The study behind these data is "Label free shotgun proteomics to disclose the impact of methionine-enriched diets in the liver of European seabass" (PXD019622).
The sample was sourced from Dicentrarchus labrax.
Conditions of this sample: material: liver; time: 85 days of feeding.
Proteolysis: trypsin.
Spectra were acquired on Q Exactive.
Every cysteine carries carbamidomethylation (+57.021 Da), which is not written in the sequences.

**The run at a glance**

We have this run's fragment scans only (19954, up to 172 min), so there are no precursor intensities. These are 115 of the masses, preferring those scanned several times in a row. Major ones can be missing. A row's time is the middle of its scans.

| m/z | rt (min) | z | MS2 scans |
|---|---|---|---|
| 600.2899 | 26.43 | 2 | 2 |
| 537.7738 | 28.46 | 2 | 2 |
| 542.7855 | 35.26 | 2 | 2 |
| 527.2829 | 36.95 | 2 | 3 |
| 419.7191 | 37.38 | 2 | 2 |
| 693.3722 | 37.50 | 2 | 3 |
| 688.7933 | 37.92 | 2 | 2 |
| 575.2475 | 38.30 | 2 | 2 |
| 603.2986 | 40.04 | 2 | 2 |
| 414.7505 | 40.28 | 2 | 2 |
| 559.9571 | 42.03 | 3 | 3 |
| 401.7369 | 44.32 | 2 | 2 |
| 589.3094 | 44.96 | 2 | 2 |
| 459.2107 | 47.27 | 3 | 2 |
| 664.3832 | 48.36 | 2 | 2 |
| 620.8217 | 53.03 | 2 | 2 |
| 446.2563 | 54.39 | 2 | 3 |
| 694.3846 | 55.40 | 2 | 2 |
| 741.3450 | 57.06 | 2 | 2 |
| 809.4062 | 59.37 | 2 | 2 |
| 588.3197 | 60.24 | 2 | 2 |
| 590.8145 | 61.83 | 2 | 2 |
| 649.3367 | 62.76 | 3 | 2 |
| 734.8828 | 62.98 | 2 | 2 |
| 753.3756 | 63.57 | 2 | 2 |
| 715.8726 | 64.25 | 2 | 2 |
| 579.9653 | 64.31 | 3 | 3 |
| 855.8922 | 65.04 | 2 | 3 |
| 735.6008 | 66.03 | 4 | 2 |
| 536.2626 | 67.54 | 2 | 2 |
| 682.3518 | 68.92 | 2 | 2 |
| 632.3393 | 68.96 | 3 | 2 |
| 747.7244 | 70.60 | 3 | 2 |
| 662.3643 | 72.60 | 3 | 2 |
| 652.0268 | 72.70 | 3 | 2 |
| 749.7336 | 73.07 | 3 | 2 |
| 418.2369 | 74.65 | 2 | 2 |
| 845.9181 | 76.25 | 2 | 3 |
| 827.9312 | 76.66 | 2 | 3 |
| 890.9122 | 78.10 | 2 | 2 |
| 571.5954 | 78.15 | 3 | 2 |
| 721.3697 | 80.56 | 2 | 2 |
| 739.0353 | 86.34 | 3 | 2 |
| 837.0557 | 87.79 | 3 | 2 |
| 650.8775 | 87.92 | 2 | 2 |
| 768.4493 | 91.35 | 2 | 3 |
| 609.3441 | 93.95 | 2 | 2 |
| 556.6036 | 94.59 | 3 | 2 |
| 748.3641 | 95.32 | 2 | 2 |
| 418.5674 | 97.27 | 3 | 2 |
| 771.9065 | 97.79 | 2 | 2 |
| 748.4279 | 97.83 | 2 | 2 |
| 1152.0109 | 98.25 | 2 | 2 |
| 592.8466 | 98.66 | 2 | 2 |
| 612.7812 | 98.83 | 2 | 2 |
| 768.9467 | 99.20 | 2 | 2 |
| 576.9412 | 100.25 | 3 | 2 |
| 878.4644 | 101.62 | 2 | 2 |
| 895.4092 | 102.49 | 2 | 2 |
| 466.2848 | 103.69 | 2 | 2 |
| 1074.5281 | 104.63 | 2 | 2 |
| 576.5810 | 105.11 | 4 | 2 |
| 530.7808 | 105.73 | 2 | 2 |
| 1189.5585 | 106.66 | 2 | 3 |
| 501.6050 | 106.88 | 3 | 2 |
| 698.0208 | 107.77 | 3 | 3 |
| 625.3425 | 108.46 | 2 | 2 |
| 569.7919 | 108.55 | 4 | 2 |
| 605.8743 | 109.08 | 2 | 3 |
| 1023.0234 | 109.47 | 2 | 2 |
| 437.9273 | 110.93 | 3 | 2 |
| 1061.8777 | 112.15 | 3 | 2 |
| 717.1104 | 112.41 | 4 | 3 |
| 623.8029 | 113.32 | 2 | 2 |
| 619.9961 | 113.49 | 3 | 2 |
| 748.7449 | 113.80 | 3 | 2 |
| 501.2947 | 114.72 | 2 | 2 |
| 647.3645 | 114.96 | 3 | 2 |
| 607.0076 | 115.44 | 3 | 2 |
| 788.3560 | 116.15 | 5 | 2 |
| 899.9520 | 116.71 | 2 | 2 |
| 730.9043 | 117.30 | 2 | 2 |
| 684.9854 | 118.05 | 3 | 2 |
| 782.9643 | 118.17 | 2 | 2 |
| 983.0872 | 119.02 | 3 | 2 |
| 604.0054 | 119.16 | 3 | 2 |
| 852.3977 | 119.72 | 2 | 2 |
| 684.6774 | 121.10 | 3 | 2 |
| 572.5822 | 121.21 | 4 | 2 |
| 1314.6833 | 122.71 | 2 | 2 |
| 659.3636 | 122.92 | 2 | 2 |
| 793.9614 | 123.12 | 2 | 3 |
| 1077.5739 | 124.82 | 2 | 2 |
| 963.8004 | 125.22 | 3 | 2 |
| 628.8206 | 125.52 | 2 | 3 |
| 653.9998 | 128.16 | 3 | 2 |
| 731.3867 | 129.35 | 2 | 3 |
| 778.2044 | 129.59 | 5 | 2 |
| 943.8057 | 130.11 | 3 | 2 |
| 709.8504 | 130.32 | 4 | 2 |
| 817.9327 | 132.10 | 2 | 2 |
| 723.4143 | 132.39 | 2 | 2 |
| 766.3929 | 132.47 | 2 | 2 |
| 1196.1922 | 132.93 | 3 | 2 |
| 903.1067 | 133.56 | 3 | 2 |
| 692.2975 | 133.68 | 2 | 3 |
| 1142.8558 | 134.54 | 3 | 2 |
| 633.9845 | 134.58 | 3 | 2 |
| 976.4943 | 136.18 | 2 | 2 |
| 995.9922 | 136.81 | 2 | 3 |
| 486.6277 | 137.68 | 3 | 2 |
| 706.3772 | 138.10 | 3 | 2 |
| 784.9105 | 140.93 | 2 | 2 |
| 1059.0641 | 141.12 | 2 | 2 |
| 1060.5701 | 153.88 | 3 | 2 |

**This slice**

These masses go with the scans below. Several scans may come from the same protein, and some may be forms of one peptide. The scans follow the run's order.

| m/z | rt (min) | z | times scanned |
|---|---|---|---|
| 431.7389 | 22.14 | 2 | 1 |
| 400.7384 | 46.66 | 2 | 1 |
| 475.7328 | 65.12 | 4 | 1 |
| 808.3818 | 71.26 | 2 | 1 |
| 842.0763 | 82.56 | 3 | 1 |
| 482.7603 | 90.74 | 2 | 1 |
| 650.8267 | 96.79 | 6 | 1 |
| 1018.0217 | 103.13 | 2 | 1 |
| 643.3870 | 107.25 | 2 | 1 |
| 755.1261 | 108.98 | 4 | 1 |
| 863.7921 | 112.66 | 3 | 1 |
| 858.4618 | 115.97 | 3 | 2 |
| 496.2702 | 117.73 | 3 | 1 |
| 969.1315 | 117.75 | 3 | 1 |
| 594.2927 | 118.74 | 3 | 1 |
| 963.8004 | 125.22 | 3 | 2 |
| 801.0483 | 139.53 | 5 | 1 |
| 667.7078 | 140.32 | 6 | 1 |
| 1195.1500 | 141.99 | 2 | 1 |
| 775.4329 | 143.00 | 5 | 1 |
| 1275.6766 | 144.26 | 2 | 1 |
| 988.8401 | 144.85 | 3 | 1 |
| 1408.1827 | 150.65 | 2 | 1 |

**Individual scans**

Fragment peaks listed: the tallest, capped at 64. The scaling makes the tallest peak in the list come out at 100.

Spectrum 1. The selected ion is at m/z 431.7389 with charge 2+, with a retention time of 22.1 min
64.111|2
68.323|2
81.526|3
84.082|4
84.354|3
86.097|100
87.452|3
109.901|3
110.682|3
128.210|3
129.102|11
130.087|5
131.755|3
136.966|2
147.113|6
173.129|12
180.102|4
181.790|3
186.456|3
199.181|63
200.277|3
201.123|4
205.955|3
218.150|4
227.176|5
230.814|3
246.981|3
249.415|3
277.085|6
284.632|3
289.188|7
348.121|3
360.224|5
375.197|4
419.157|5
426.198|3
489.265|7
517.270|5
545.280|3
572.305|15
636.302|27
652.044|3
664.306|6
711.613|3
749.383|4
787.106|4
Peak identities: y1 147.113 | y2 218.150 | y3 289.188 | y4 360.224 | y5 489.265 | y6 636.302 | y7 749.383 | y7(2+) 375.197 | b2 227.176 | y1-H2O 129.102 | y1-NH3 130.087 | y2-NH3 201.123 | y6-CH4SO 572.305 | a2 199.181 | internal-M[Oxidation]E 277.085 | internal-M[Oxidation]EA 348.121 | internal-M[Oxidation]EAA 419.157 | immonium K-NH3 84.082 | immonium L/I 86.097
Call: LIM[Oxidation]EAAAK
ID confidence: 0.99
Protein: Aldehyde dehydrogenase (aldh3a2b, A0A8C4D9G3)

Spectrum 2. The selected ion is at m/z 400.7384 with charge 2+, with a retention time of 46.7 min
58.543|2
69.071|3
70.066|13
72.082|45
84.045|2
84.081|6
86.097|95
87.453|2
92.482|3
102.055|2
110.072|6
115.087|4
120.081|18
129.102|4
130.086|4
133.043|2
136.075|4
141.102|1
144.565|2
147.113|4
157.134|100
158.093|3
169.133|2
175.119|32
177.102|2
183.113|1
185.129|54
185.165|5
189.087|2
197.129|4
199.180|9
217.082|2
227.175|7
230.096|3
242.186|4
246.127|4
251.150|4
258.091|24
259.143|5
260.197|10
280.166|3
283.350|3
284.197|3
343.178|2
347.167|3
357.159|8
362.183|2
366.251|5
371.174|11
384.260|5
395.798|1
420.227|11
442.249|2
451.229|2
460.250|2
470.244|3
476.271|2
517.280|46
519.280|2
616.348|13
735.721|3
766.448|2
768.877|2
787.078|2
Peak identities: y1 147.113 | y2 260.197 | y3 420.227 | y4 517.280 | y4(2+) 259.143 | y5 616.348 | b2 185.129 | b3 284.197 | y1-H2O 129.102 | y1-NH3 130.086 | y2-H2O 242.186 | a2 157.134 | internal-VP-CO 169.133 | internal-VP 197.129 | internal-PC-CO 230.096 | internal-PC 258.091 | internal-VPC 357.159 | internal-PCI 371.174 | internal-IVPC 470.244 | immonium P 70.066 | immonium V 72.082 | immonium K-NH3 84.081 | immonium L/I 86.097 | immonium C(cam) 133.043
Call: AIVPCIK
ID confidence: 0.99
Protein: RNA helicase (LOC127349463, A0A8C4EDY4)

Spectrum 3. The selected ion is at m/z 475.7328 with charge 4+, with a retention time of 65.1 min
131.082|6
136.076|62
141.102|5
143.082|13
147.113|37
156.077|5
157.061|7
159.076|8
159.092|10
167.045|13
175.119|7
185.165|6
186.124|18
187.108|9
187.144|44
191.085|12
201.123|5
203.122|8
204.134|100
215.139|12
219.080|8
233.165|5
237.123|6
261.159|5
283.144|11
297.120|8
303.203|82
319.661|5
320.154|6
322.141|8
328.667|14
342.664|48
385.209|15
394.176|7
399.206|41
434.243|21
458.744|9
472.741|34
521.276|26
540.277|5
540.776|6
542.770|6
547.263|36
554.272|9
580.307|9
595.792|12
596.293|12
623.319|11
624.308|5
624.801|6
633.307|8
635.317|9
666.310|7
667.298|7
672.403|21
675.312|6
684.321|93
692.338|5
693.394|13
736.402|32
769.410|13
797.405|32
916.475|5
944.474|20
Peak identities: y1 147.113 | y2 204.134 | y3 303.203 | y4 434.243 | y5 521.276 | y6 635.317 | y7 692.338 | b4 547.263 | b5 684.321 | b5(2+) 342.664 | b6 797.405 | b6(2+) 399.206 | b7 944.474 | b7(2+) 472.741 | b8(2+) 554.272 | b10(2+) 633.307 | y2-H2O 186.124 | y2-NH3 187.108 | y7-NH3 675.312 | b5-H2O 666.310 | b5-NH3 667.298 | b9-H2O(2+) 595.792 | b10-H2O(2+) 624.308 | a6 769.410 | a7 916.475 | internal-TG-CO 131.082 | internal-TG 159.076 | internal-SM-CO 191.085 | internal-SM 219.080 | internal-IF-CO 233.165 | internal-IF 261.159 | internal-YTG 322.141 | immonium Y 136.076 | b9-H2O(2+) isotope 596.293
Call: QRFDHIFYTGNSMVGK
ID confidence: 0.99
Protein: Aldehyde dehydrogenase (aldh3a2b, A0A8C4D9G3)

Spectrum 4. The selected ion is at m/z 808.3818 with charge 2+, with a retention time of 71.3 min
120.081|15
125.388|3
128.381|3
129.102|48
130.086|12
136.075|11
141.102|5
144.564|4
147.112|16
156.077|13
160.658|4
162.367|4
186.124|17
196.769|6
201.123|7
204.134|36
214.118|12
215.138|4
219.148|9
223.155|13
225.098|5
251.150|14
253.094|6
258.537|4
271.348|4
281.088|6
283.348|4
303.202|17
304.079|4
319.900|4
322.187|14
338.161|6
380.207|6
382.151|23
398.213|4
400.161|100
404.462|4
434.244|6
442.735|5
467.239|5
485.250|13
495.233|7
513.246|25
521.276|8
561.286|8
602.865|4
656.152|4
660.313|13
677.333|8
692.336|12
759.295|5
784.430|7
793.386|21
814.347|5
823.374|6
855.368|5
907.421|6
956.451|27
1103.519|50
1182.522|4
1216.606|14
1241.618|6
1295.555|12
Compared with scan 3, the neutral mass is about 284.15 Da lighter. Shared peaks include scan 3's y1, y2, y3, y4, y5 and y7. Moved by the same mass: scan 3's b5 to 400.161 (b3 here), b6 to 513.246 (b4 here), b7 to 660.313 (b5 here).
Peak identities: y1 147.112 | y2 204.134 | y3 303.202 | y4 434.244 | y5 521.276 | y7 692.336 | y8 793.386 | y9 956.451 | y10 1103.519 | y11 1216.606 | y12(2+) 677.333 | b3 400.161 | b4 513.246 | b5 660.313 | b6 823.374 | b10 1182.522 | y1-H2O 129.102 | y1-NH3 130.086 | y2-H2O 186.124 | y7-NH3(2+) 338.161 | b3-H2O 382.151 | b4-H2O 495.233 | b11-H2O 1295.555 | a4 485.250 | internal-HI-CO 223.155 | internal-DH-CO 225.098 | internal-HI 251.150 | internal-DH 253.094 | immonium F 120.081 | immonium Y 136.075
Call: FDHIFYTGNSMVGK
ID confidence: 0.99
Protein: Aldehyde dehydrogenase (aldh3a2b, A0A8C4D9G3)

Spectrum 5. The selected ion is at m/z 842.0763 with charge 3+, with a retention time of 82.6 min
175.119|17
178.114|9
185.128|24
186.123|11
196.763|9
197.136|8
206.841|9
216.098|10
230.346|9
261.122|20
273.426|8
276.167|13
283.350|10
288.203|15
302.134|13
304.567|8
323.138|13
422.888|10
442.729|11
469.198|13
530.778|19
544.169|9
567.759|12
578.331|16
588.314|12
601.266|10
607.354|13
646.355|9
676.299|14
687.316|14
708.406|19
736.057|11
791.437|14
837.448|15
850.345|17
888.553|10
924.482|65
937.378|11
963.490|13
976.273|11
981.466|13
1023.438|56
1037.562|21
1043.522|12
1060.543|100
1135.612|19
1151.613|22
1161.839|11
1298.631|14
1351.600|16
Peak identities: y5 578.331 | y7 791.437 | y9 963.490 | y10 1060.543 | y10(2+) 530.778 | b7 850.345 | b8 937.378 | b8(2+) 469.198 | b12 1351.600 | b12(2+) 676.299 | y10-NH3 1043.522 | internal-TEA 302.134
Call: SVEMHHESLTEALPGDNVGFNIK
ID confidence: 0.90
Protein: a variant or close relative of Elongation factor 1-alpha (LOC127358272, A0A8C4GTH8)

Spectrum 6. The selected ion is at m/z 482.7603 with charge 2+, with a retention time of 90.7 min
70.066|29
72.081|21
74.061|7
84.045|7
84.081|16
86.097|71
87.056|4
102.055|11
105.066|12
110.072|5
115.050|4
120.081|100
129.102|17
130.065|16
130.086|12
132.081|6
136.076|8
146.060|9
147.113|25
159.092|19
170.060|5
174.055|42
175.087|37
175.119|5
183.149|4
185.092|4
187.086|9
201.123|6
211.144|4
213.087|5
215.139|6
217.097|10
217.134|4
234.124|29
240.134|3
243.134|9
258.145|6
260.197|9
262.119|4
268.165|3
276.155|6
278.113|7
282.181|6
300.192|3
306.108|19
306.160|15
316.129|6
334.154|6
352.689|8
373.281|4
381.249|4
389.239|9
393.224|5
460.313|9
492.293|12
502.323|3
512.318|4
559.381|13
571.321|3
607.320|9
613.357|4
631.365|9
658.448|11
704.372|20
Peak identities: y1 147.113 | y2 276.155 | y3 389.239 | y4 502.323 | y5 631.365 | b2 334.154 | y1-H2O 129.102 | y1-NH3 130.086 | y2-H2O 258.145 | y5-H2O 613.357 | a2 306.160 | immonium E-H2O 84.045 | immonium K-NH3 84.081 | immonium L/I 86.097 | immonium E 102.055 | immonium F 120.081 | immonium W 159.092
Call: FWEIIEK
ID confidence: 0.99
Protein: Acetyl-coenzyme A synthetase, cytoplasmic (acss2l, A0A8C4IUQ1)

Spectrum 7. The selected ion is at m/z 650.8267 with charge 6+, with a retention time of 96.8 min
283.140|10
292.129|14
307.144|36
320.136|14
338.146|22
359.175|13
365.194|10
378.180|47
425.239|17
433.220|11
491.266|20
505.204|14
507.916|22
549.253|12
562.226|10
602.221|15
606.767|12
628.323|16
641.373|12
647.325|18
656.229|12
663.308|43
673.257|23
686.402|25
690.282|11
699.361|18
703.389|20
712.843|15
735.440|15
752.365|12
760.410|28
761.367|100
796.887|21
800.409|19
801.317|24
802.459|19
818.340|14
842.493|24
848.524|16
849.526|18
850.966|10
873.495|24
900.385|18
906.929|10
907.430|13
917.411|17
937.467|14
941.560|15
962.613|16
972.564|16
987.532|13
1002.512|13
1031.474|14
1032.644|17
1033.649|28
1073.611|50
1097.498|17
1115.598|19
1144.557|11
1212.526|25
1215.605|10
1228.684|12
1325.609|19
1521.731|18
Peak identities: y2 307.144 | y3 378.180 | y4 491.266 | y5 628.323 | y6 699.361 | y7 800.409 | y8 937.467 | y9 1097.498 | y9(2+) 549.253 | y10 1212.526 | y10(2+) 606.767 | y11 1325.609 | y11(2+) 663.308 | y12(2+) 712.843 | y13 1521.731 | y13(2+) 761.367 | y13(3+) 507.916 | y14(2+) 796.887 | y16(2+) 906.929 | b5 505.204 | b7 690.282 | b8 818.340 | b9 917.411 | y13-H2O(2+) 752.365 | b6-NH3 602.221 | b7-NH3 673.257 | b8-NH3 801.317 | b9-NH3 900.385 | internal-PGQ 283.140 | internal-AGY 292.129 | internal-LNH 365.194 | internal-PVLD 425.239 | y16(2+) isotope 907.430
Call: GADNFNAQVIILNHPGQINAGYAPVLDCHTAHIACK
ID confidence: 0.99
Protein: Elongation factor 1-alpha (LOC127358272, A0A8C4GTH8)

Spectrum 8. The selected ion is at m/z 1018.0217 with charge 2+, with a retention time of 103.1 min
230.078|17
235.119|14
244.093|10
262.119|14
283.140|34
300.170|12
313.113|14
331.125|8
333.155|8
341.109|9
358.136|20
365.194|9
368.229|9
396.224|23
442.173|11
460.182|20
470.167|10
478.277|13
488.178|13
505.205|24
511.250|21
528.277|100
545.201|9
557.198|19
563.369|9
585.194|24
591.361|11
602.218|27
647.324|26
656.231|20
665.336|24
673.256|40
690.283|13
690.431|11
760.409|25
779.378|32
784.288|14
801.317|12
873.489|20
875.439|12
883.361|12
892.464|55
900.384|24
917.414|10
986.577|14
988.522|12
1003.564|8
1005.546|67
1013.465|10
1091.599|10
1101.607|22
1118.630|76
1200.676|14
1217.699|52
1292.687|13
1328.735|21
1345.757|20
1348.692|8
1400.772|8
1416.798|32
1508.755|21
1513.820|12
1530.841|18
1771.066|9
Against scan 7, the neutral mass is about 1864.89 Da lighter. Shared peaks include that scan's b5, b7 and b9.
Peak identities: y5 528.277 | y6 665.336 | y7 779.378 | y8 892.464 | y9 1005.546 | y10 1118.630 | y11 1217.699 | y12 1345.757 | y13 1416.798 | y14 1530.841 | b3 244.093 | b4 358.136 | b5 505.205 | b7 690.283 | b9 917.414 | y5-NH3 511.250 | y8-NH3 875.439 | y9-NH3 988.522 | y10-NH3 1101.607 | y11-NH3 1200.676 | y12-NH3 1328.735 | y14-NH3 1513.820 | b4-NH3 341.109 | b5-NH3 488.178 | b6-NH3 602.218 | b7-NH3 673.256 | b8-NH3 801.317 | b9-NH3 900.384 | b10-NH3 1013.465 | internal-DN 230.078 | internal-HP 235.119 | internal-NF 262.119 | internal-PGQ 283.140 | internal-FNA 333.155 | internal-LNH 365.194 | internal-PGQI 396.224 | internal-ILNH 478.277
Call: GADNFNAQVIILNHPGQIN
ID confidence: 0.99
Protein: Elongation factor 1-alpha (LOC127358272, A0A8C4GTH8)

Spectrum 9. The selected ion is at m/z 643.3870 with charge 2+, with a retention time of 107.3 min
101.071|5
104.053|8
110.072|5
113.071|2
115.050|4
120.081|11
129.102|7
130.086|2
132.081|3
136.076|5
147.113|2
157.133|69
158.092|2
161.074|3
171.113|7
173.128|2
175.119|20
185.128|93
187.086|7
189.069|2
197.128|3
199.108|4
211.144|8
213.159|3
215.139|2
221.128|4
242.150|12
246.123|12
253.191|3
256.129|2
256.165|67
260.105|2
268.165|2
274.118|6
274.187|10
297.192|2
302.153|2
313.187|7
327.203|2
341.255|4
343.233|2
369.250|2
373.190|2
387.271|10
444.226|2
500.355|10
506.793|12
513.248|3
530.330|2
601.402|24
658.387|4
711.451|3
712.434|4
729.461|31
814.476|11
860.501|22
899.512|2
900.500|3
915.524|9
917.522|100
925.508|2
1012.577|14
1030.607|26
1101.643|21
Peak identities: y1 175.119 | y2 274.187 | y3 387.271 | y4 500.355 | y5 601.402 | y6 729.461 | y7 860.501 | y8 917.522 | y9 1030.607 | y10 1101.643 | b2 185.128 | b3 256.165 | b4 369.250 | b10 1012.577 | y1-NH3 158.092 | y6-H2O 711.451 | y6-NH3 712.434 | y8-NH3 900.500 | a2 157.133 | a4 341.255 | internal-GM-CO 161.074 | internal-LG 171.113 | internal-GM 189.069 | internal-TL-H2O 197.128 | internal-IV 213.159 | internal-TL 215.139 | internal-ALG 242.150 | internal-MQ 260.105 | internal-LGM 302.153 | internal-ALGM 373.190 | immonium Q 101.071 | immonium M 104.053
Call: ALALGMQTLIVR
ID confidence: 0.99
Protein: Solute carrier organic anion transporter family member (LOC127358620, A0A8C4DNH0)

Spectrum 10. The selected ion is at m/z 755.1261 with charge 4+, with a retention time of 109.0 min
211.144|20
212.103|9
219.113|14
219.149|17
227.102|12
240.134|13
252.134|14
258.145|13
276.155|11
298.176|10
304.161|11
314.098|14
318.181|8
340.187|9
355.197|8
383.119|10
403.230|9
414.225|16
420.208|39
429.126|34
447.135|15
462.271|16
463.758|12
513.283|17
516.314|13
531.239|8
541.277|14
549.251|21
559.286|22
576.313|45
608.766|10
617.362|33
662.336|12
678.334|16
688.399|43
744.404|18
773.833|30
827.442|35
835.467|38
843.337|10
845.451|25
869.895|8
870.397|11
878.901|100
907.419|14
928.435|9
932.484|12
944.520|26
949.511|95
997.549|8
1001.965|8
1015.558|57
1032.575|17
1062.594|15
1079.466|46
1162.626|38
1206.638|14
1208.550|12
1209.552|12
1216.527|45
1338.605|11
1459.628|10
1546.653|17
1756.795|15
Peak identities: y2 276.155 | y4 420.208 | y5 549.251 | y6 662.336 | y8 907.419 | y10 1079.466 | y11 1216.527 | y11(2+) 608.766 | y13 1459.628 | y14 1546.653 | y14(2+) 773.833 | y16 1756.795 | y16(2+) 878.901 | y17(2+) 928.435 | y18(2+) 1001.965 | b4 462.271 | b5 576.313 | b7 744.404 | b8 845.451 | b9 944.520 | b10 1015.558 | b11 1162.626 | y2-H2O 258.145 | y5-H2O 531.239 | y16-H2O(2+) 869.895 | b5-NH3 559.286 | b8-H2O 827.442 | b8-H2O(2+) 414.225 | b9-H2O(2+) 463.758 | b10-H2O 997.549 | internal-PI 211.144 | internal-NP 212.103 | internal-AF 219.113 | internal-PIS 298.176 | internal-VAF 318.181 | internal-PISG 355.197 | internal-PISGW 541.277 | internal-PISGWH 678.334 | y16-H2O(2+) isotope 870.397
Call: KIGYNPATVAFVPISGWHGDNMLEGSEK
ID confidence: 0.98
Protein: Elongation factor 1-alpha (LOC127358272, A0A8C4GTH8)

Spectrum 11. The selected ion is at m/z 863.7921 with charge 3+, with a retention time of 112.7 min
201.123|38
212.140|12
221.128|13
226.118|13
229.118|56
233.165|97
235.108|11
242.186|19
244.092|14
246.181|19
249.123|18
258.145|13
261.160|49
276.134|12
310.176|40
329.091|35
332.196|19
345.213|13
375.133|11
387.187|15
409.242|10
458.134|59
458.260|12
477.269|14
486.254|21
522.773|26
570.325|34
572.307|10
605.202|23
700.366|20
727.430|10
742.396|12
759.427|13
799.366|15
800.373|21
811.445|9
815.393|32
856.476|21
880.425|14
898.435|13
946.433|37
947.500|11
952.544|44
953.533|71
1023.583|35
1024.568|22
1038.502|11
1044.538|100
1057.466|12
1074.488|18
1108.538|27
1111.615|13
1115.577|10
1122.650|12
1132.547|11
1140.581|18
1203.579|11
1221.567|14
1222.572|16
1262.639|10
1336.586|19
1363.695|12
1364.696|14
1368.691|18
Peak identities: y2 246.181 | y9 1044.538 | y9(2+) 522.773 | y10 1115.577 | y11 1262.639 | y12 1363.695 | b2 229.118 | b4 387.187 | b5 486.254 | b7 727.430 | y4-H2O 458.260 | a2 201.123 | internal-TGV 258.145 | y12 isotope 1364.696
Call: VETGVLKPGM[Oxidation]VVTFAPPCLTTEVK
ID confidence: 0.90
Protein: Elongation factor 1-alpha (LOC127358272, A0A8C4GTH8)

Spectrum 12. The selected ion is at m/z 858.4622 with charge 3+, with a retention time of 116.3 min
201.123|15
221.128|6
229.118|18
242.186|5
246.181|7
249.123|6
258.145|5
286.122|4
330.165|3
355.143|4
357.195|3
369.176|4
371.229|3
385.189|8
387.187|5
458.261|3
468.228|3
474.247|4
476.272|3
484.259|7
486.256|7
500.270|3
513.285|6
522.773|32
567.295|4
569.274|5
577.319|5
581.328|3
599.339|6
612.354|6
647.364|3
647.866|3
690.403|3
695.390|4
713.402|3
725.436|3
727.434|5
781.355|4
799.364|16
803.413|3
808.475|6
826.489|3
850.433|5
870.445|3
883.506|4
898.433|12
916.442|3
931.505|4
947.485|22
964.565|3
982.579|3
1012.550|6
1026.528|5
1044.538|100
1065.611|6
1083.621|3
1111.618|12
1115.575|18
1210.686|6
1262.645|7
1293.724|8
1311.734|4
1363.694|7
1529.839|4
Relative to scan 11, this peptide measures about 15.99 Da lighter. Shared peaks include scan 11's b5, b7, y2, y9, y9(2+), y10, y11 and y12.
Peak identities: y2 246.181 | y4 476.272 | y5 577.319 | y6 690.403 | y7 850.433 | y8 947.485 | y8(2+) 474.247 | y9 1044.538 | y9(2+) 522.773 | y10 1115.575 | y11 1262.645 | y12 1363.694 | b2 229.118 | b3 330.165 | b4 387.187 | b5 486.256 | b6 599.339 | b7 727.434 | b10 1012.550 | b11 1111.618 | b12 1210.686 | b13 1311.734 | b15 1529.839 | y4-H2O 458.261 | y9-H2O 1026.528 | b4-H2O 369.176 | b6-H2O 581.328 | b13-H2O 1293.724 | b13-H2O(2+) 647.364 | a2 201.123 | a11 1083.621 | internal-TF-CO 221.128 | internal-LK 242.186 | internal-TF 249.123 | internal-TGV 258.145 | internal-PGM 286.122 | internal-PPC 355.143 | internal-TGVL 371.229 | internal-PGMV 385.189 | internal-PPCL 468.228 | internal-PGMVV 484.259 | internal-PPCLT 569.274 | b13-H2O(2+) isotope 647.866
Call: VETGVLKPGMVVTFAPPCLTTEVK
ID confidence: 0.99
Protein: Elongation factor 1-alpha (LOC127358272, A0A8C4GTH8)

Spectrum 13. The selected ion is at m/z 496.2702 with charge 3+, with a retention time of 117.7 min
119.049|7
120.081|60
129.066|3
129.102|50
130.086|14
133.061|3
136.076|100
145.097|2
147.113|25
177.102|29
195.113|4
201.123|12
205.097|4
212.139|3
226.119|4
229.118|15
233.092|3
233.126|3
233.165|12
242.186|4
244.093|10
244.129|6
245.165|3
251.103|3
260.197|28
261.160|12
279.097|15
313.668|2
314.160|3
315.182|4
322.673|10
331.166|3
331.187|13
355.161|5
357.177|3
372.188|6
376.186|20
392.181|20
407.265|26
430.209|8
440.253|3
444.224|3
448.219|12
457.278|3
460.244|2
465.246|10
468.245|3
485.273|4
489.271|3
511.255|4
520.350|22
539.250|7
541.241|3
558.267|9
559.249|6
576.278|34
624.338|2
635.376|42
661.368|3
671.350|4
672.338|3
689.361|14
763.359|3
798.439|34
Peak identities: y1 147.113 | y2 260.197 | y3 407.265 | y4 520.350 | y5 635.376 | y6 798.439 | b2 205.097 | b4 448.219 | b5 576.278 | b6 689.361 | y1-H2O 129.102 | y1-NH3 130.086 | y2-H2O 242.186 | b3-H2O 315.182 | b4-H2O 430.209 | b5-H2O 558.267 | b5-NH3 559.249 | b6-H2O 671.350 | b6-NH3 672.338 | a2 177.102 | a6 661.368 | internal-DI-CO 201.123 | internal-DI 229.118 | internal-IF-CO 233.165 | internal-DQ 244.093 | internal-KD 244.129 | internal-YD-CO 251.103 | internal-IF 261.160 | internal-YD 279.097 | internal-DQI 357.177 | internal-KDQ 372.188 | internal-DIF 376.186 | internal-IYD 392.181 | internal-KDQI 485.273 | internal-DIFL 489.271 | internal-YDIF 539.250 | immonium F 120.081 | immonium Y 136.076
Call: GFKDQIYDIFLK
ID confidence: 0.99
Protein: RNA helicase (LOC127349463, A0A8C4EDY4)

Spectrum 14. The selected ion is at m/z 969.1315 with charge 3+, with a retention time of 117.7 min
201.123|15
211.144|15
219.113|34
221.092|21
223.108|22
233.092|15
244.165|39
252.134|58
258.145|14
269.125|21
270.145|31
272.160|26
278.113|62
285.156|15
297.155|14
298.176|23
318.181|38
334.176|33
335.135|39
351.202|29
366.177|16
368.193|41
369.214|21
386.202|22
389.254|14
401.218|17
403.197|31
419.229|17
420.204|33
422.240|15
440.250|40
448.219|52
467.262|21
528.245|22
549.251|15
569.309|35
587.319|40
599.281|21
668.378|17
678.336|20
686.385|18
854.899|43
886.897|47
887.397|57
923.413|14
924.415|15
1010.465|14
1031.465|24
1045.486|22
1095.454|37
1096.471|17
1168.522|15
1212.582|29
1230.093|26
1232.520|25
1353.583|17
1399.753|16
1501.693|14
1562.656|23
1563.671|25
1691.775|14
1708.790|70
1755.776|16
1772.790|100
Peak identities: y4 420.204 | y5 549.251 | y8 923.413 | y10 1095.454 | y11 1232.520 | y14 1562.656 | y16 1772.790 | y16(2+) 886.897 | y19(2+) 1045.486 | b3 334.176 | b4 448.219 | y2-H2O 258.145 | y10-CH4SO 1031.465 | y11-CH4SO 1168.522 | y16-CH4SO 1708.790 | y16-NH3 1755.776 | y16-CH4SO(2+) 854.899 | b5-NH3 528.245 | b6-NH3 599.281 | internal-PAT-H2O 252.134 | internal-PAT 270.145 | internal-ATV 272.160 | internal-PIS 298.176 | internal-VAF 318.181 | internal-GYN 335.135 | internal-PATV 369.214 | internal-TVAF 419.229 | internal-PATVA 440.250 | internal-PATVAF 587.319 | internal-PISGWH 678.336 | y16(2+) isotope 887.397 | y8 isotope 924.415 | y14 isotope 1563.671
Call: IGYNPATVAFVPISGWHGDNM[Oxidation]LEGSEK
ID confidence: 0.80
Not ruled out: IGYNPATVAFVPISGWHGDNM[Oxidation]LEASDK, 0.05
The fragments do not clearly separate these candidates.
Protein: Elongation factor 1-alpha (LOC127358272, A0A8C4GTH8), if the peptide is right

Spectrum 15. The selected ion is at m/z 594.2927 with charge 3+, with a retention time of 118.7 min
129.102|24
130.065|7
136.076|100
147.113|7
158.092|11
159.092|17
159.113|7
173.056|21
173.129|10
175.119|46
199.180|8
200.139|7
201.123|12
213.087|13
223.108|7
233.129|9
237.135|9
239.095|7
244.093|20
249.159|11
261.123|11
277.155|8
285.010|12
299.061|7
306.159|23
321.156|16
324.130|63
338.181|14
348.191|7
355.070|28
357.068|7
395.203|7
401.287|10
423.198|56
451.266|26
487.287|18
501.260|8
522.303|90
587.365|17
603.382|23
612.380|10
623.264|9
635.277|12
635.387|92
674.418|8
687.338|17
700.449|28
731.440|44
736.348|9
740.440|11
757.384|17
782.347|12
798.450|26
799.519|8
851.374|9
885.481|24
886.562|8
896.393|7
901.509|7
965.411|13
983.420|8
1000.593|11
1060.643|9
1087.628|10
Peak identities: y1 175.119 | y2 338.181 | y3 451.266 | y4 522.303 | y5 635.387 | y6 798.450 | y7 885.481 | b3 324.130 | b4 423.198 | b6 635.277 | b7 782.347 | b8 896.393 | b9 983.420 | y1-NH3 158.092 | y2-NH3 321.156 | b9-H2O 965.411 | a4 395.203 | internal-PD 213.087 | internal-HV 237.135 | internal-YL-CO 249.159 | internal-YL 277.155 | internal-YLA 348.191 | immonium Y 136.076
Call: DAHVPDFNSYLALYR
ID confidence: 0.99
Protein: Acetyl-coenzyme A synthetase, cytoplasmic (acss2l, A0A8C4IUQ1)

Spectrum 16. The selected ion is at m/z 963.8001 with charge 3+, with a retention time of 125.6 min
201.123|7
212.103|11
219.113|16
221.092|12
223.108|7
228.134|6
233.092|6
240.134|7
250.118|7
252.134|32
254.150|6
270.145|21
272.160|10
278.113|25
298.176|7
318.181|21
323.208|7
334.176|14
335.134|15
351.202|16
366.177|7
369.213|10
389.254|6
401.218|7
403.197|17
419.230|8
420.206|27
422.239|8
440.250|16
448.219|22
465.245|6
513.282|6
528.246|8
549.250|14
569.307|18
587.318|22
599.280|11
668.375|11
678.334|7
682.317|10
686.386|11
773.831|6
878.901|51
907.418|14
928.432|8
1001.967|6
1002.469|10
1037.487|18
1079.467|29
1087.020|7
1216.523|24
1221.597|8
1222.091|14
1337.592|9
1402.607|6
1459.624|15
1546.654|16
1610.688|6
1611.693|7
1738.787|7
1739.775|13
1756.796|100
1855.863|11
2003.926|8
Compared with scan 10, the neutral mass is about 128.10 Da lighter. Recurring here: scan 10's y11, y13, y14, y14(2+), y16, y16(2+), y17(2+) and y18(2+). Shifted by that mass: that scan's b4 to 334.176 (b3 here), b5 to 448.219 (b4 here).
Peak identities: y4 420.206 | y5 549.250 | y8 907.418 | y10 1079.467 | y11 1216.523 | y12 1402.607 | y13 1459.624 | y14 1546.654 | y14(2+) 773.831 | y16 1756.796 | y16(2+) 878.901 | y17 1855.863 | y17(2+) 928.432 | y18(2+) 1001.967 | y19(2+) 1037.487 | y20(2+) 1087.020 | y23(2+) 1221.597 | b3 334.176 | b4 448.219 | y16-H2O 1738.787 | y16-NH3 1739.775 | b5-NH3 528.246 | b6-NH3 599.280 | internal-TV 201.123 | internal-NP 212.103 | internal-AF 219.113 | internal-GY 221.092 | internal-YN-CO 250.118 | internal-PAT-H2O 252.134 | internal-ATV-H2O 254.150 | internal-PAT 270.145 | internal-ATV 272.160 | internal-YN 278.113 | internal-PIS 298.176 | internal-VAF 318.181 | internal-GYN 335.134 | internal-PATV 369.213 | internal-TVAF 419.230 | internal-PATVA 440.250 | internal-PATVAF 587.318 | internal-PISGWH 678.334 | y18(2+) isotope 1002.469 | y23(2+) isotope 1222.091
Call: IGYNPATVAFVPISGWHGDNMLEGSEK
ID confidence: 0.65
Not ruled out: IGYNPATVAFVPISGWHGDNMLEASDK, 0.35
The fragments do not clearly separate these candidates.
Protein: Elongation factor 1-alpha (LOC127358272, A0A8C4GTH8), if the peptide is right

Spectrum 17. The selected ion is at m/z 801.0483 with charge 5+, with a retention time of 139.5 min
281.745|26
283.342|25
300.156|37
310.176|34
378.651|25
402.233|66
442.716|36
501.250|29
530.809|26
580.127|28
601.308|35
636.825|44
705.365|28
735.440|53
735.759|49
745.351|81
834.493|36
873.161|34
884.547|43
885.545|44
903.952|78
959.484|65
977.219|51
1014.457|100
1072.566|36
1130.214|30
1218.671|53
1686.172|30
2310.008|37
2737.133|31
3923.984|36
Peak identities: y2 310.176 | y12(2+) 735.440 | y22(3+) 834.493 | y26(3+) 977.219 | b8 745.351 | b10 959.484 | b11 1072.566 | b12(2+) 601.308 | b13(2+) 636.825 | internal-ALD 300.156
Call: KEGNASGTTLLEALDAILPPARPTDKPLRLPLQDVYK
ID confidence: 0.60
Protein: Elongation factor 1-alpha (LOC127358272, A0A8C4GTH8), if the peptide is right

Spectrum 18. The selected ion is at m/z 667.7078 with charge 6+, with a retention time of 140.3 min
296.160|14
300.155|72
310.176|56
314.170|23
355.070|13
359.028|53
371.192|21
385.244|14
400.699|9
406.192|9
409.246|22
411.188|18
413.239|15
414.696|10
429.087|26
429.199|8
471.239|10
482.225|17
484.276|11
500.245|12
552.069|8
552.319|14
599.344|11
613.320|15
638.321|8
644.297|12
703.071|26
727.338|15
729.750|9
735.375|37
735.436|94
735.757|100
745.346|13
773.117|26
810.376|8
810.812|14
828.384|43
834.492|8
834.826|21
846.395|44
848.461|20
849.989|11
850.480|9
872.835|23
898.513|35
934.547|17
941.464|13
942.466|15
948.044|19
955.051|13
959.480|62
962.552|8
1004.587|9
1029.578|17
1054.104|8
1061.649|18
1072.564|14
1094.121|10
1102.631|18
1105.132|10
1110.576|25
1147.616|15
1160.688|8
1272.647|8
Peak identities: y2 310.176 | y3 409.246 | y18(2+) 1054.104 | y18(3+) 703.071 | y19(2+) 1102.631 | y20(3+) 773.117 | y21(3+) 810.812 | y22(3+) 834.492 | y23(3+) 872.835 | b5 500.245 | b7 644.297 | b8 745.346 | b9 846.395 | b10 959.480 | b11 1072.564 | b13 1272.647 | y19-NH3(2+) 1094.121 | b8-H2O 727.338 | b9-H2O 828.384 | b9-H2O(2+) 414.696 | b10-H2O 941.464 | b10-H2O(2+) 471.239 | internal-LEA-H2O 296.160 | internal-ALD 300.155 | internal-LEA 314.170 | internal-ALDA 371.192 | internal-LDAI 413.239 | internal-EALD 429.199 | internal-PARPTD 638.321 | y22(3+) isotope 834.826 | b10-H2O isotope 942.466
Call: KEGNASGTTLLEALDAILPPARPTDKPLRLPLQDVYK
ID confidence: 0.90
Protein: Elongation factor 1-alpha (LOC127358272, A0A8C4GTH8)

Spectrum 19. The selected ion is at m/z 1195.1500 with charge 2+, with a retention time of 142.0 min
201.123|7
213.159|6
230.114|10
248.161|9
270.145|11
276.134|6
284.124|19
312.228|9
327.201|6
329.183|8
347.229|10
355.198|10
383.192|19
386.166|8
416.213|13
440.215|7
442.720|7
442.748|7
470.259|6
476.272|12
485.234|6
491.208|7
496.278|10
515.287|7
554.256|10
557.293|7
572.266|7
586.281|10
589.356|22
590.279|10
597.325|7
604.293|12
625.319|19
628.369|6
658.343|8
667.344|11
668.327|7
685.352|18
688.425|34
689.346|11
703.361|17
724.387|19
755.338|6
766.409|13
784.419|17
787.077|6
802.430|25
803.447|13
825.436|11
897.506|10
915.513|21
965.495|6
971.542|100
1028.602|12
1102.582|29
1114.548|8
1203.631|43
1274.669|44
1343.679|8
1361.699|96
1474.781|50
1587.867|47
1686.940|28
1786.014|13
Peak identities: y2 248.161 | y3 347.229 | y4 476.272 | y5 589.356 | y6 688.425 | y7 803.447 | y9 971.542 | y10 1102.582 | y11 1203.631 | y12 1274.669 | y13 1361.699 | y14 1474.781 | y15 1587.867 | y16 1686.940 | y17 1786.014 | b2 201.123 | b6 604.293 | b7 703.361 | b8 802.430 | b9 915.513 | b10 1028.602 | y13-H2O 1343.679 | b3-H2O 270.145 | b6-H2O 586.281 | b7-H2O 685.352 | b8-H2O 784.419 | b9-H2O 897.506 | internal-VL 213.159 | internal-TQ 230.114 | internal-PAD 284.124 | internal-VVL 312.228 | internal-QVV 327.201 | internal-TQV 329.183 | internal-PADV 383.192 | internal-STQV 416.213 | internal-PADVL 496.278 | internal-PADVLE 625.319
Call: LSSSTQVVLLSATMPADVLEVTK
ID confidence: 0.99
Protein: RNA helicase (LOC127349463, A0A8C4EDY4)

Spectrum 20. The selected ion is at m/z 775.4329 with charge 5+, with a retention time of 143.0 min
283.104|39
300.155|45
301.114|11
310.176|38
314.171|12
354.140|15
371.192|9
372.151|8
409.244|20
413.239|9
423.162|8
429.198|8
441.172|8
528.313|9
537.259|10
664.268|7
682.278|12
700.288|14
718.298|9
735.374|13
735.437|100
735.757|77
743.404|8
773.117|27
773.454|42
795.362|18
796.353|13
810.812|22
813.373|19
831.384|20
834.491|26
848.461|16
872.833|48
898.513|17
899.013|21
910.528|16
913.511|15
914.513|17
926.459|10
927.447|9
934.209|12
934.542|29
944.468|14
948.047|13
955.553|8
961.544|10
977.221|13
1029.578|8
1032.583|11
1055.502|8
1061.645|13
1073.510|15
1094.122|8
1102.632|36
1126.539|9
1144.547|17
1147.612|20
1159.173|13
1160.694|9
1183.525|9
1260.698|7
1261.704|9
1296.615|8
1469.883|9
Compared with scan 18, the neutral mass is about 128.08 Da lighter. The peaks in common include that scan's y2, y3, y19(2+), y20(3+), y21(3+), y22(3+) and y23(3+). Shifted by that mass: scan 18's b11 to 944.468 (b10 here), b13 to 1144.547 (b12 here).
Peak identities: y2 310.176 | y3 409.244 | y12 1469.883 | y19(2+) 1102.632 | y20(2+) 1159.173 | y20(3+) 773.117 | y21(3+) 810.812 | y22(3+) 834.491 | y23(3+) 872.833 | y24(3+) 910.528 | y25(3+) 934.209 | y26(3+) 977.221 | b3 301.114 | b4 372.151 | b8 718.298 | b9 831.384 | b10 944.468 | b11 1073.510 | b12 1144.547 | y16-NH3(2+) 961.544 | y19-NH3(2+) 1094.122 | b3-H2O 283.104 | b4-H2O 354.140 | b5-H2O 441.172 | b8-H2O 700.288 | b9-H2O 813.373 | b10-H2O 926.459 | b10-NH3 927.447 | b11-H2O 1055.502 | b12-H2O 1126.539 | internal-ALD 300.155 | internal-LEA 314.171 | internal-ALDA 371.192 | internal-LDAI 413.239 | internal-EALD 429.198 | y20(3+) isotope 773.454 | y25(3+) isotope 934.542
Call: EGNASGTTLLEALDAILPPARPTDKPLRLPLQDVYK
ID confidence: 0.90
Protein: Elongation factor 1-alpha (LOC127358272, A0A8C4GTH8)

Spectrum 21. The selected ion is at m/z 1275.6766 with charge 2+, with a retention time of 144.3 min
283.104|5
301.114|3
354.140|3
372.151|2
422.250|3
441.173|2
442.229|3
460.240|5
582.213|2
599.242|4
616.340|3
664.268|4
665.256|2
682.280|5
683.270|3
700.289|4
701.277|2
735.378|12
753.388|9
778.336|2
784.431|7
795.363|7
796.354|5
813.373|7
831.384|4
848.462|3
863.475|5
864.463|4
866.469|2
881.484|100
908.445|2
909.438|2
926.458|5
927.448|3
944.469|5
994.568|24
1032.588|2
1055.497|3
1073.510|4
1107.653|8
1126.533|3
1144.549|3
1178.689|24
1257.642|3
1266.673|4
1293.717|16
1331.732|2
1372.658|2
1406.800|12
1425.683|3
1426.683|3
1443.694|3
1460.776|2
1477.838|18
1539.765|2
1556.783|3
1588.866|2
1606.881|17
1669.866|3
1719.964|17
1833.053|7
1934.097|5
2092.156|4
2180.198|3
Compared with scan 20, this peptide measures about 1322.79 Da lighter. Recurring here: that scan's b3, b4, b9, b10, b11 and b12.
Peak identities: y4 460.240 | y5 616.340 | y7 784.431 | y8 881.484 | y9 994.568 | y10 1107.653 | y11 1178.689 | y12 1293.717 | y13 1406.800 | y14 1477.838 | y15 1606.881 | y16 1719.964 | y17 1833.053 | y18 1934.097 | y20 2092.156 | b3 301.114 | b4 372.151 | b9 831.384 | b10 944.469 | b11 1073.510 | b12 1144.549 | b13 1257.642 | b14 1372.658 | b15 1443.694 | b16 1556.783 | b17 1669.866 | y4-H2O 442.229 | y8-H2O 863.475 | y8-NH3 864.463 | y15-H2O 1588.866 | b3-H2O 283.104 | b4-H2O 354.140 | b5-H2O 441.173 | b7-H2O 599.242 | b8-H2O 700.289 | b8-NH3 701.277 | b9-H2O 813.373 | b10-H2O 926.458 | b10-NH3 927.448 | b11-H2O 1055.497 | b12-H2O 1126.533 | b15-H2O 1425.683 | b16-NH3 1539.765 | precursor-H2O(2+) 1266.673 | internal-PPAR 422.250 | b15-H2O isotope 1426.683
Call: EGNASGTTLLEALDAILPPARPTDK
ID confidence: 0.99
Protein: Elongation factor 1-alpha (LOC127358272, A0A8C4GTH8)

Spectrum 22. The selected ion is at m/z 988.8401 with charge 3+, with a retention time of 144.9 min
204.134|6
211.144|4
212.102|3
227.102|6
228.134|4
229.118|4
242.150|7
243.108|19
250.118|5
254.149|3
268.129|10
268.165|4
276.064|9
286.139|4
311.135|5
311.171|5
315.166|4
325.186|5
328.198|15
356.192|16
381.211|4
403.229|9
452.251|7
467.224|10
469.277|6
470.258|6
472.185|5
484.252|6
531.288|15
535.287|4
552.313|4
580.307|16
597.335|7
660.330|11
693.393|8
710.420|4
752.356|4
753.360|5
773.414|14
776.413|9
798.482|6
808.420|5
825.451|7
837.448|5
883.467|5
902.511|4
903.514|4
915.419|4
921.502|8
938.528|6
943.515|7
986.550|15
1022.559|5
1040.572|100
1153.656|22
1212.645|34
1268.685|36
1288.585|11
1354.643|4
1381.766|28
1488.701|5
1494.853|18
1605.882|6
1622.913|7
Peak identities: y8 776.413 | y10 986.550 | y12 1212.645 | b2 276.064 | b4 472.185 | b12 1354.643
Call: DCPVPNLFNSPIPTSLPEPLTASEVAAK
ID confidence: 0.60
Protein: non-specific serine/threonine protein kinase (bmp2k, A0A8P4JXK1), if the peptide is right
Looks chimeric with: GANIQLLDLPGIIEGAAQGK (2+, m/z 989.55): y2 204.134 | b3 243.108 | b4 356.192 | y4 403.229 | b5 484.252 | y6 531.288 | b6 597.335 | y7 660.330 | b7 710.420 | y8 773.414 | b8 825.451 | b9 938.528 | y10 943.515 | y11 1040.572 | y12 1153.656 | y13 1268.685 | y14 1381.766 | y15 1494.853 | y16 1622.913

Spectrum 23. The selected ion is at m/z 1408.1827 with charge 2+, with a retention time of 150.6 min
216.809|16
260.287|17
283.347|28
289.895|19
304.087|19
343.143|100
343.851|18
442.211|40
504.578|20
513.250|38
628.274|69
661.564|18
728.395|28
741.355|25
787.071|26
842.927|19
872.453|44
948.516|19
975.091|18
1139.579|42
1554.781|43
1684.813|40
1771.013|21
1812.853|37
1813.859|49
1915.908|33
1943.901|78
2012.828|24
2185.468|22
Peak identities: y8 872.453 | b6 728.395 | b9 1139.579 | b13 1554.781 | b15 1812.853 | b16 1943.901 | a16 1915.908 | internal-PMN 343.143 | internal-PMNV 442.211 | internal-PMNVA 513.250 | internal-PMNVAD 628.274 | b15 isotope 1813.859
Call: TLRDIETFYNTTVEEMPMNVADLI
ID confidence: 0.60
Protein: RNA helicase (LOC127349463, A0A8C4EDY4), if the peptide is right

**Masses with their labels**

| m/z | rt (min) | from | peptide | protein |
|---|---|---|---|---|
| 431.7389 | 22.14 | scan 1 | LIM[Oxidation]EAAAK | aldh3a2b |
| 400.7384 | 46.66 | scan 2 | AIVPCIK | RNA helicase (A0A8C4EDY4) |
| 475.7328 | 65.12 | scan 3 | QRFDHIFYTGNSMVGK | aldh3a2b |
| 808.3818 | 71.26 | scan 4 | FDHIFYTGNSMVGK | aldh3a2b |
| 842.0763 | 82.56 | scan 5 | SVEMHHESLTEALPGDNVGFNIK | a variant or close relative of Elongation factor 1-alpha (A0A8C4GTH8) |
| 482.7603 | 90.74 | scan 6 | FWEIIEK | acss2l |
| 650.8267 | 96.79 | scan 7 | GADNFNAQVIILNHPGQINAGYAPVLDCHTAHIACK | Elongation factor 1-alpha (A0A8C4GTH8) |
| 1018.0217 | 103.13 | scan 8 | GADNFNAQVIILNHPGQIN | Elongation factor 1-alpha (A0A8C4GTH8) |
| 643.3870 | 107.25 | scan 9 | ALALGMQTLIVR | Solute carrier organic anion transporter family member (A0A8C4DNH0) |
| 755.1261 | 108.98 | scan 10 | KIGYNPATVAFVPISGWHGDNMLEGSEK | Elongation factor 1-alpha (A0A8C4GTH8) |
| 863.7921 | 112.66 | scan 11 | VETGVLKPGM[Oxidation]VVTFAPPCLTTEVK | Elongation factor 1-alpha (A0A8C4GTH8) |
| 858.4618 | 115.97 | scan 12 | VETGVLKPGMVVTFAPPCLTTEVK | Elongation factor 1-alpha (A0A8C4GTH8) |
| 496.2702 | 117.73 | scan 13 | GFKDQIYDIFLK | RNA helicase (A0A8C4EDY4) |
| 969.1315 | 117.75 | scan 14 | IGYNPATVAFVPISGWHGDNM[Oxidation]LEGSEK (uncertain) | Elongation factor 1-alpha (A0A8C4GTH8), if the peptide is right |
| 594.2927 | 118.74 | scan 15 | DAHVPDFNSYLALYR | acss2l |
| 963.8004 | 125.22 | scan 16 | IGYNPATVAFVPISGWHGDNMLEGSEK (uncertain) | Elongation factor 1-alpha (A0A8C4GTH8), if the peptide is right |
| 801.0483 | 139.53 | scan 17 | KEGNASGTTLLEALDAILPPARPTDKPLRLPLQDVYK (uncertain) | Elongation factor 1-alpha (A0A8C4GTH8), if the peptide is right |
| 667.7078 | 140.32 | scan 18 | KEGNASGTTLLEALDAILPPARPTDKPLRLPLQDVYK | Elongation factor 1-alpha (A0A8C4GTH8) |
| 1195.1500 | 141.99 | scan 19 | LSSSTQVVLLSATMPADVLEVTK | RNA helicase (A0A8C4EDY4) |
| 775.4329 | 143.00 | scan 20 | EGNASGTTLLEALDAILPPARPTDKPLRLPLQDVYK | Elongation factor 1-alpha (A0A8C4GTH8) |
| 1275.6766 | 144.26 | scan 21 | EGNASGTTLLEALDAILPPARPTDK | Elongation factor 1-alpha (A0A8C4GTH8) |
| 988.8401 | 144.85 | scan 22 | DCPVPNLFNSPIPTSLPEPLTASEVAAK (uncertain) | bmp2k, if the peptide is right |
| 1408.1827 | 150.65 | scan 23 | TLRDIETFYNTTVEEMPMNVADLI (uncertain) | RNA helicase (A0A8C4EDY4), if the peptide is right |

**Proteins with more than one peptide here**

- Scans 1, 3 and 4: 3 peptides of Aldehyde dehydrogenase (aldh3a2b, A0A8C4D9G3). These scans cover residues 179-202 of its 508 residues.
- Scans 2, 13 and 19: 3 peptides of RNA helicase (LOC127349463, A0A8C4EDY4). These scans cover residues 107-113 and 236-270 of its 451 residues. Scan 23 may belong here too.
- Scans 5, 7, 8, 10, 11, 12, 18, 20 and 21: 8 peptides of Elongation factor 1-alpha (LOC127358272, A0A8C4GTH8) or of its close relatives. Scans 14, 16 and 17 may belong here too.
- Scans 6 and 15: 2 peptides of Acetyl-coenzyme A synthetase, cytoplasmic (acss2l, A0A8C4IUQ1). These scans cover residues 26-40 and 388-394 of its 691 residues.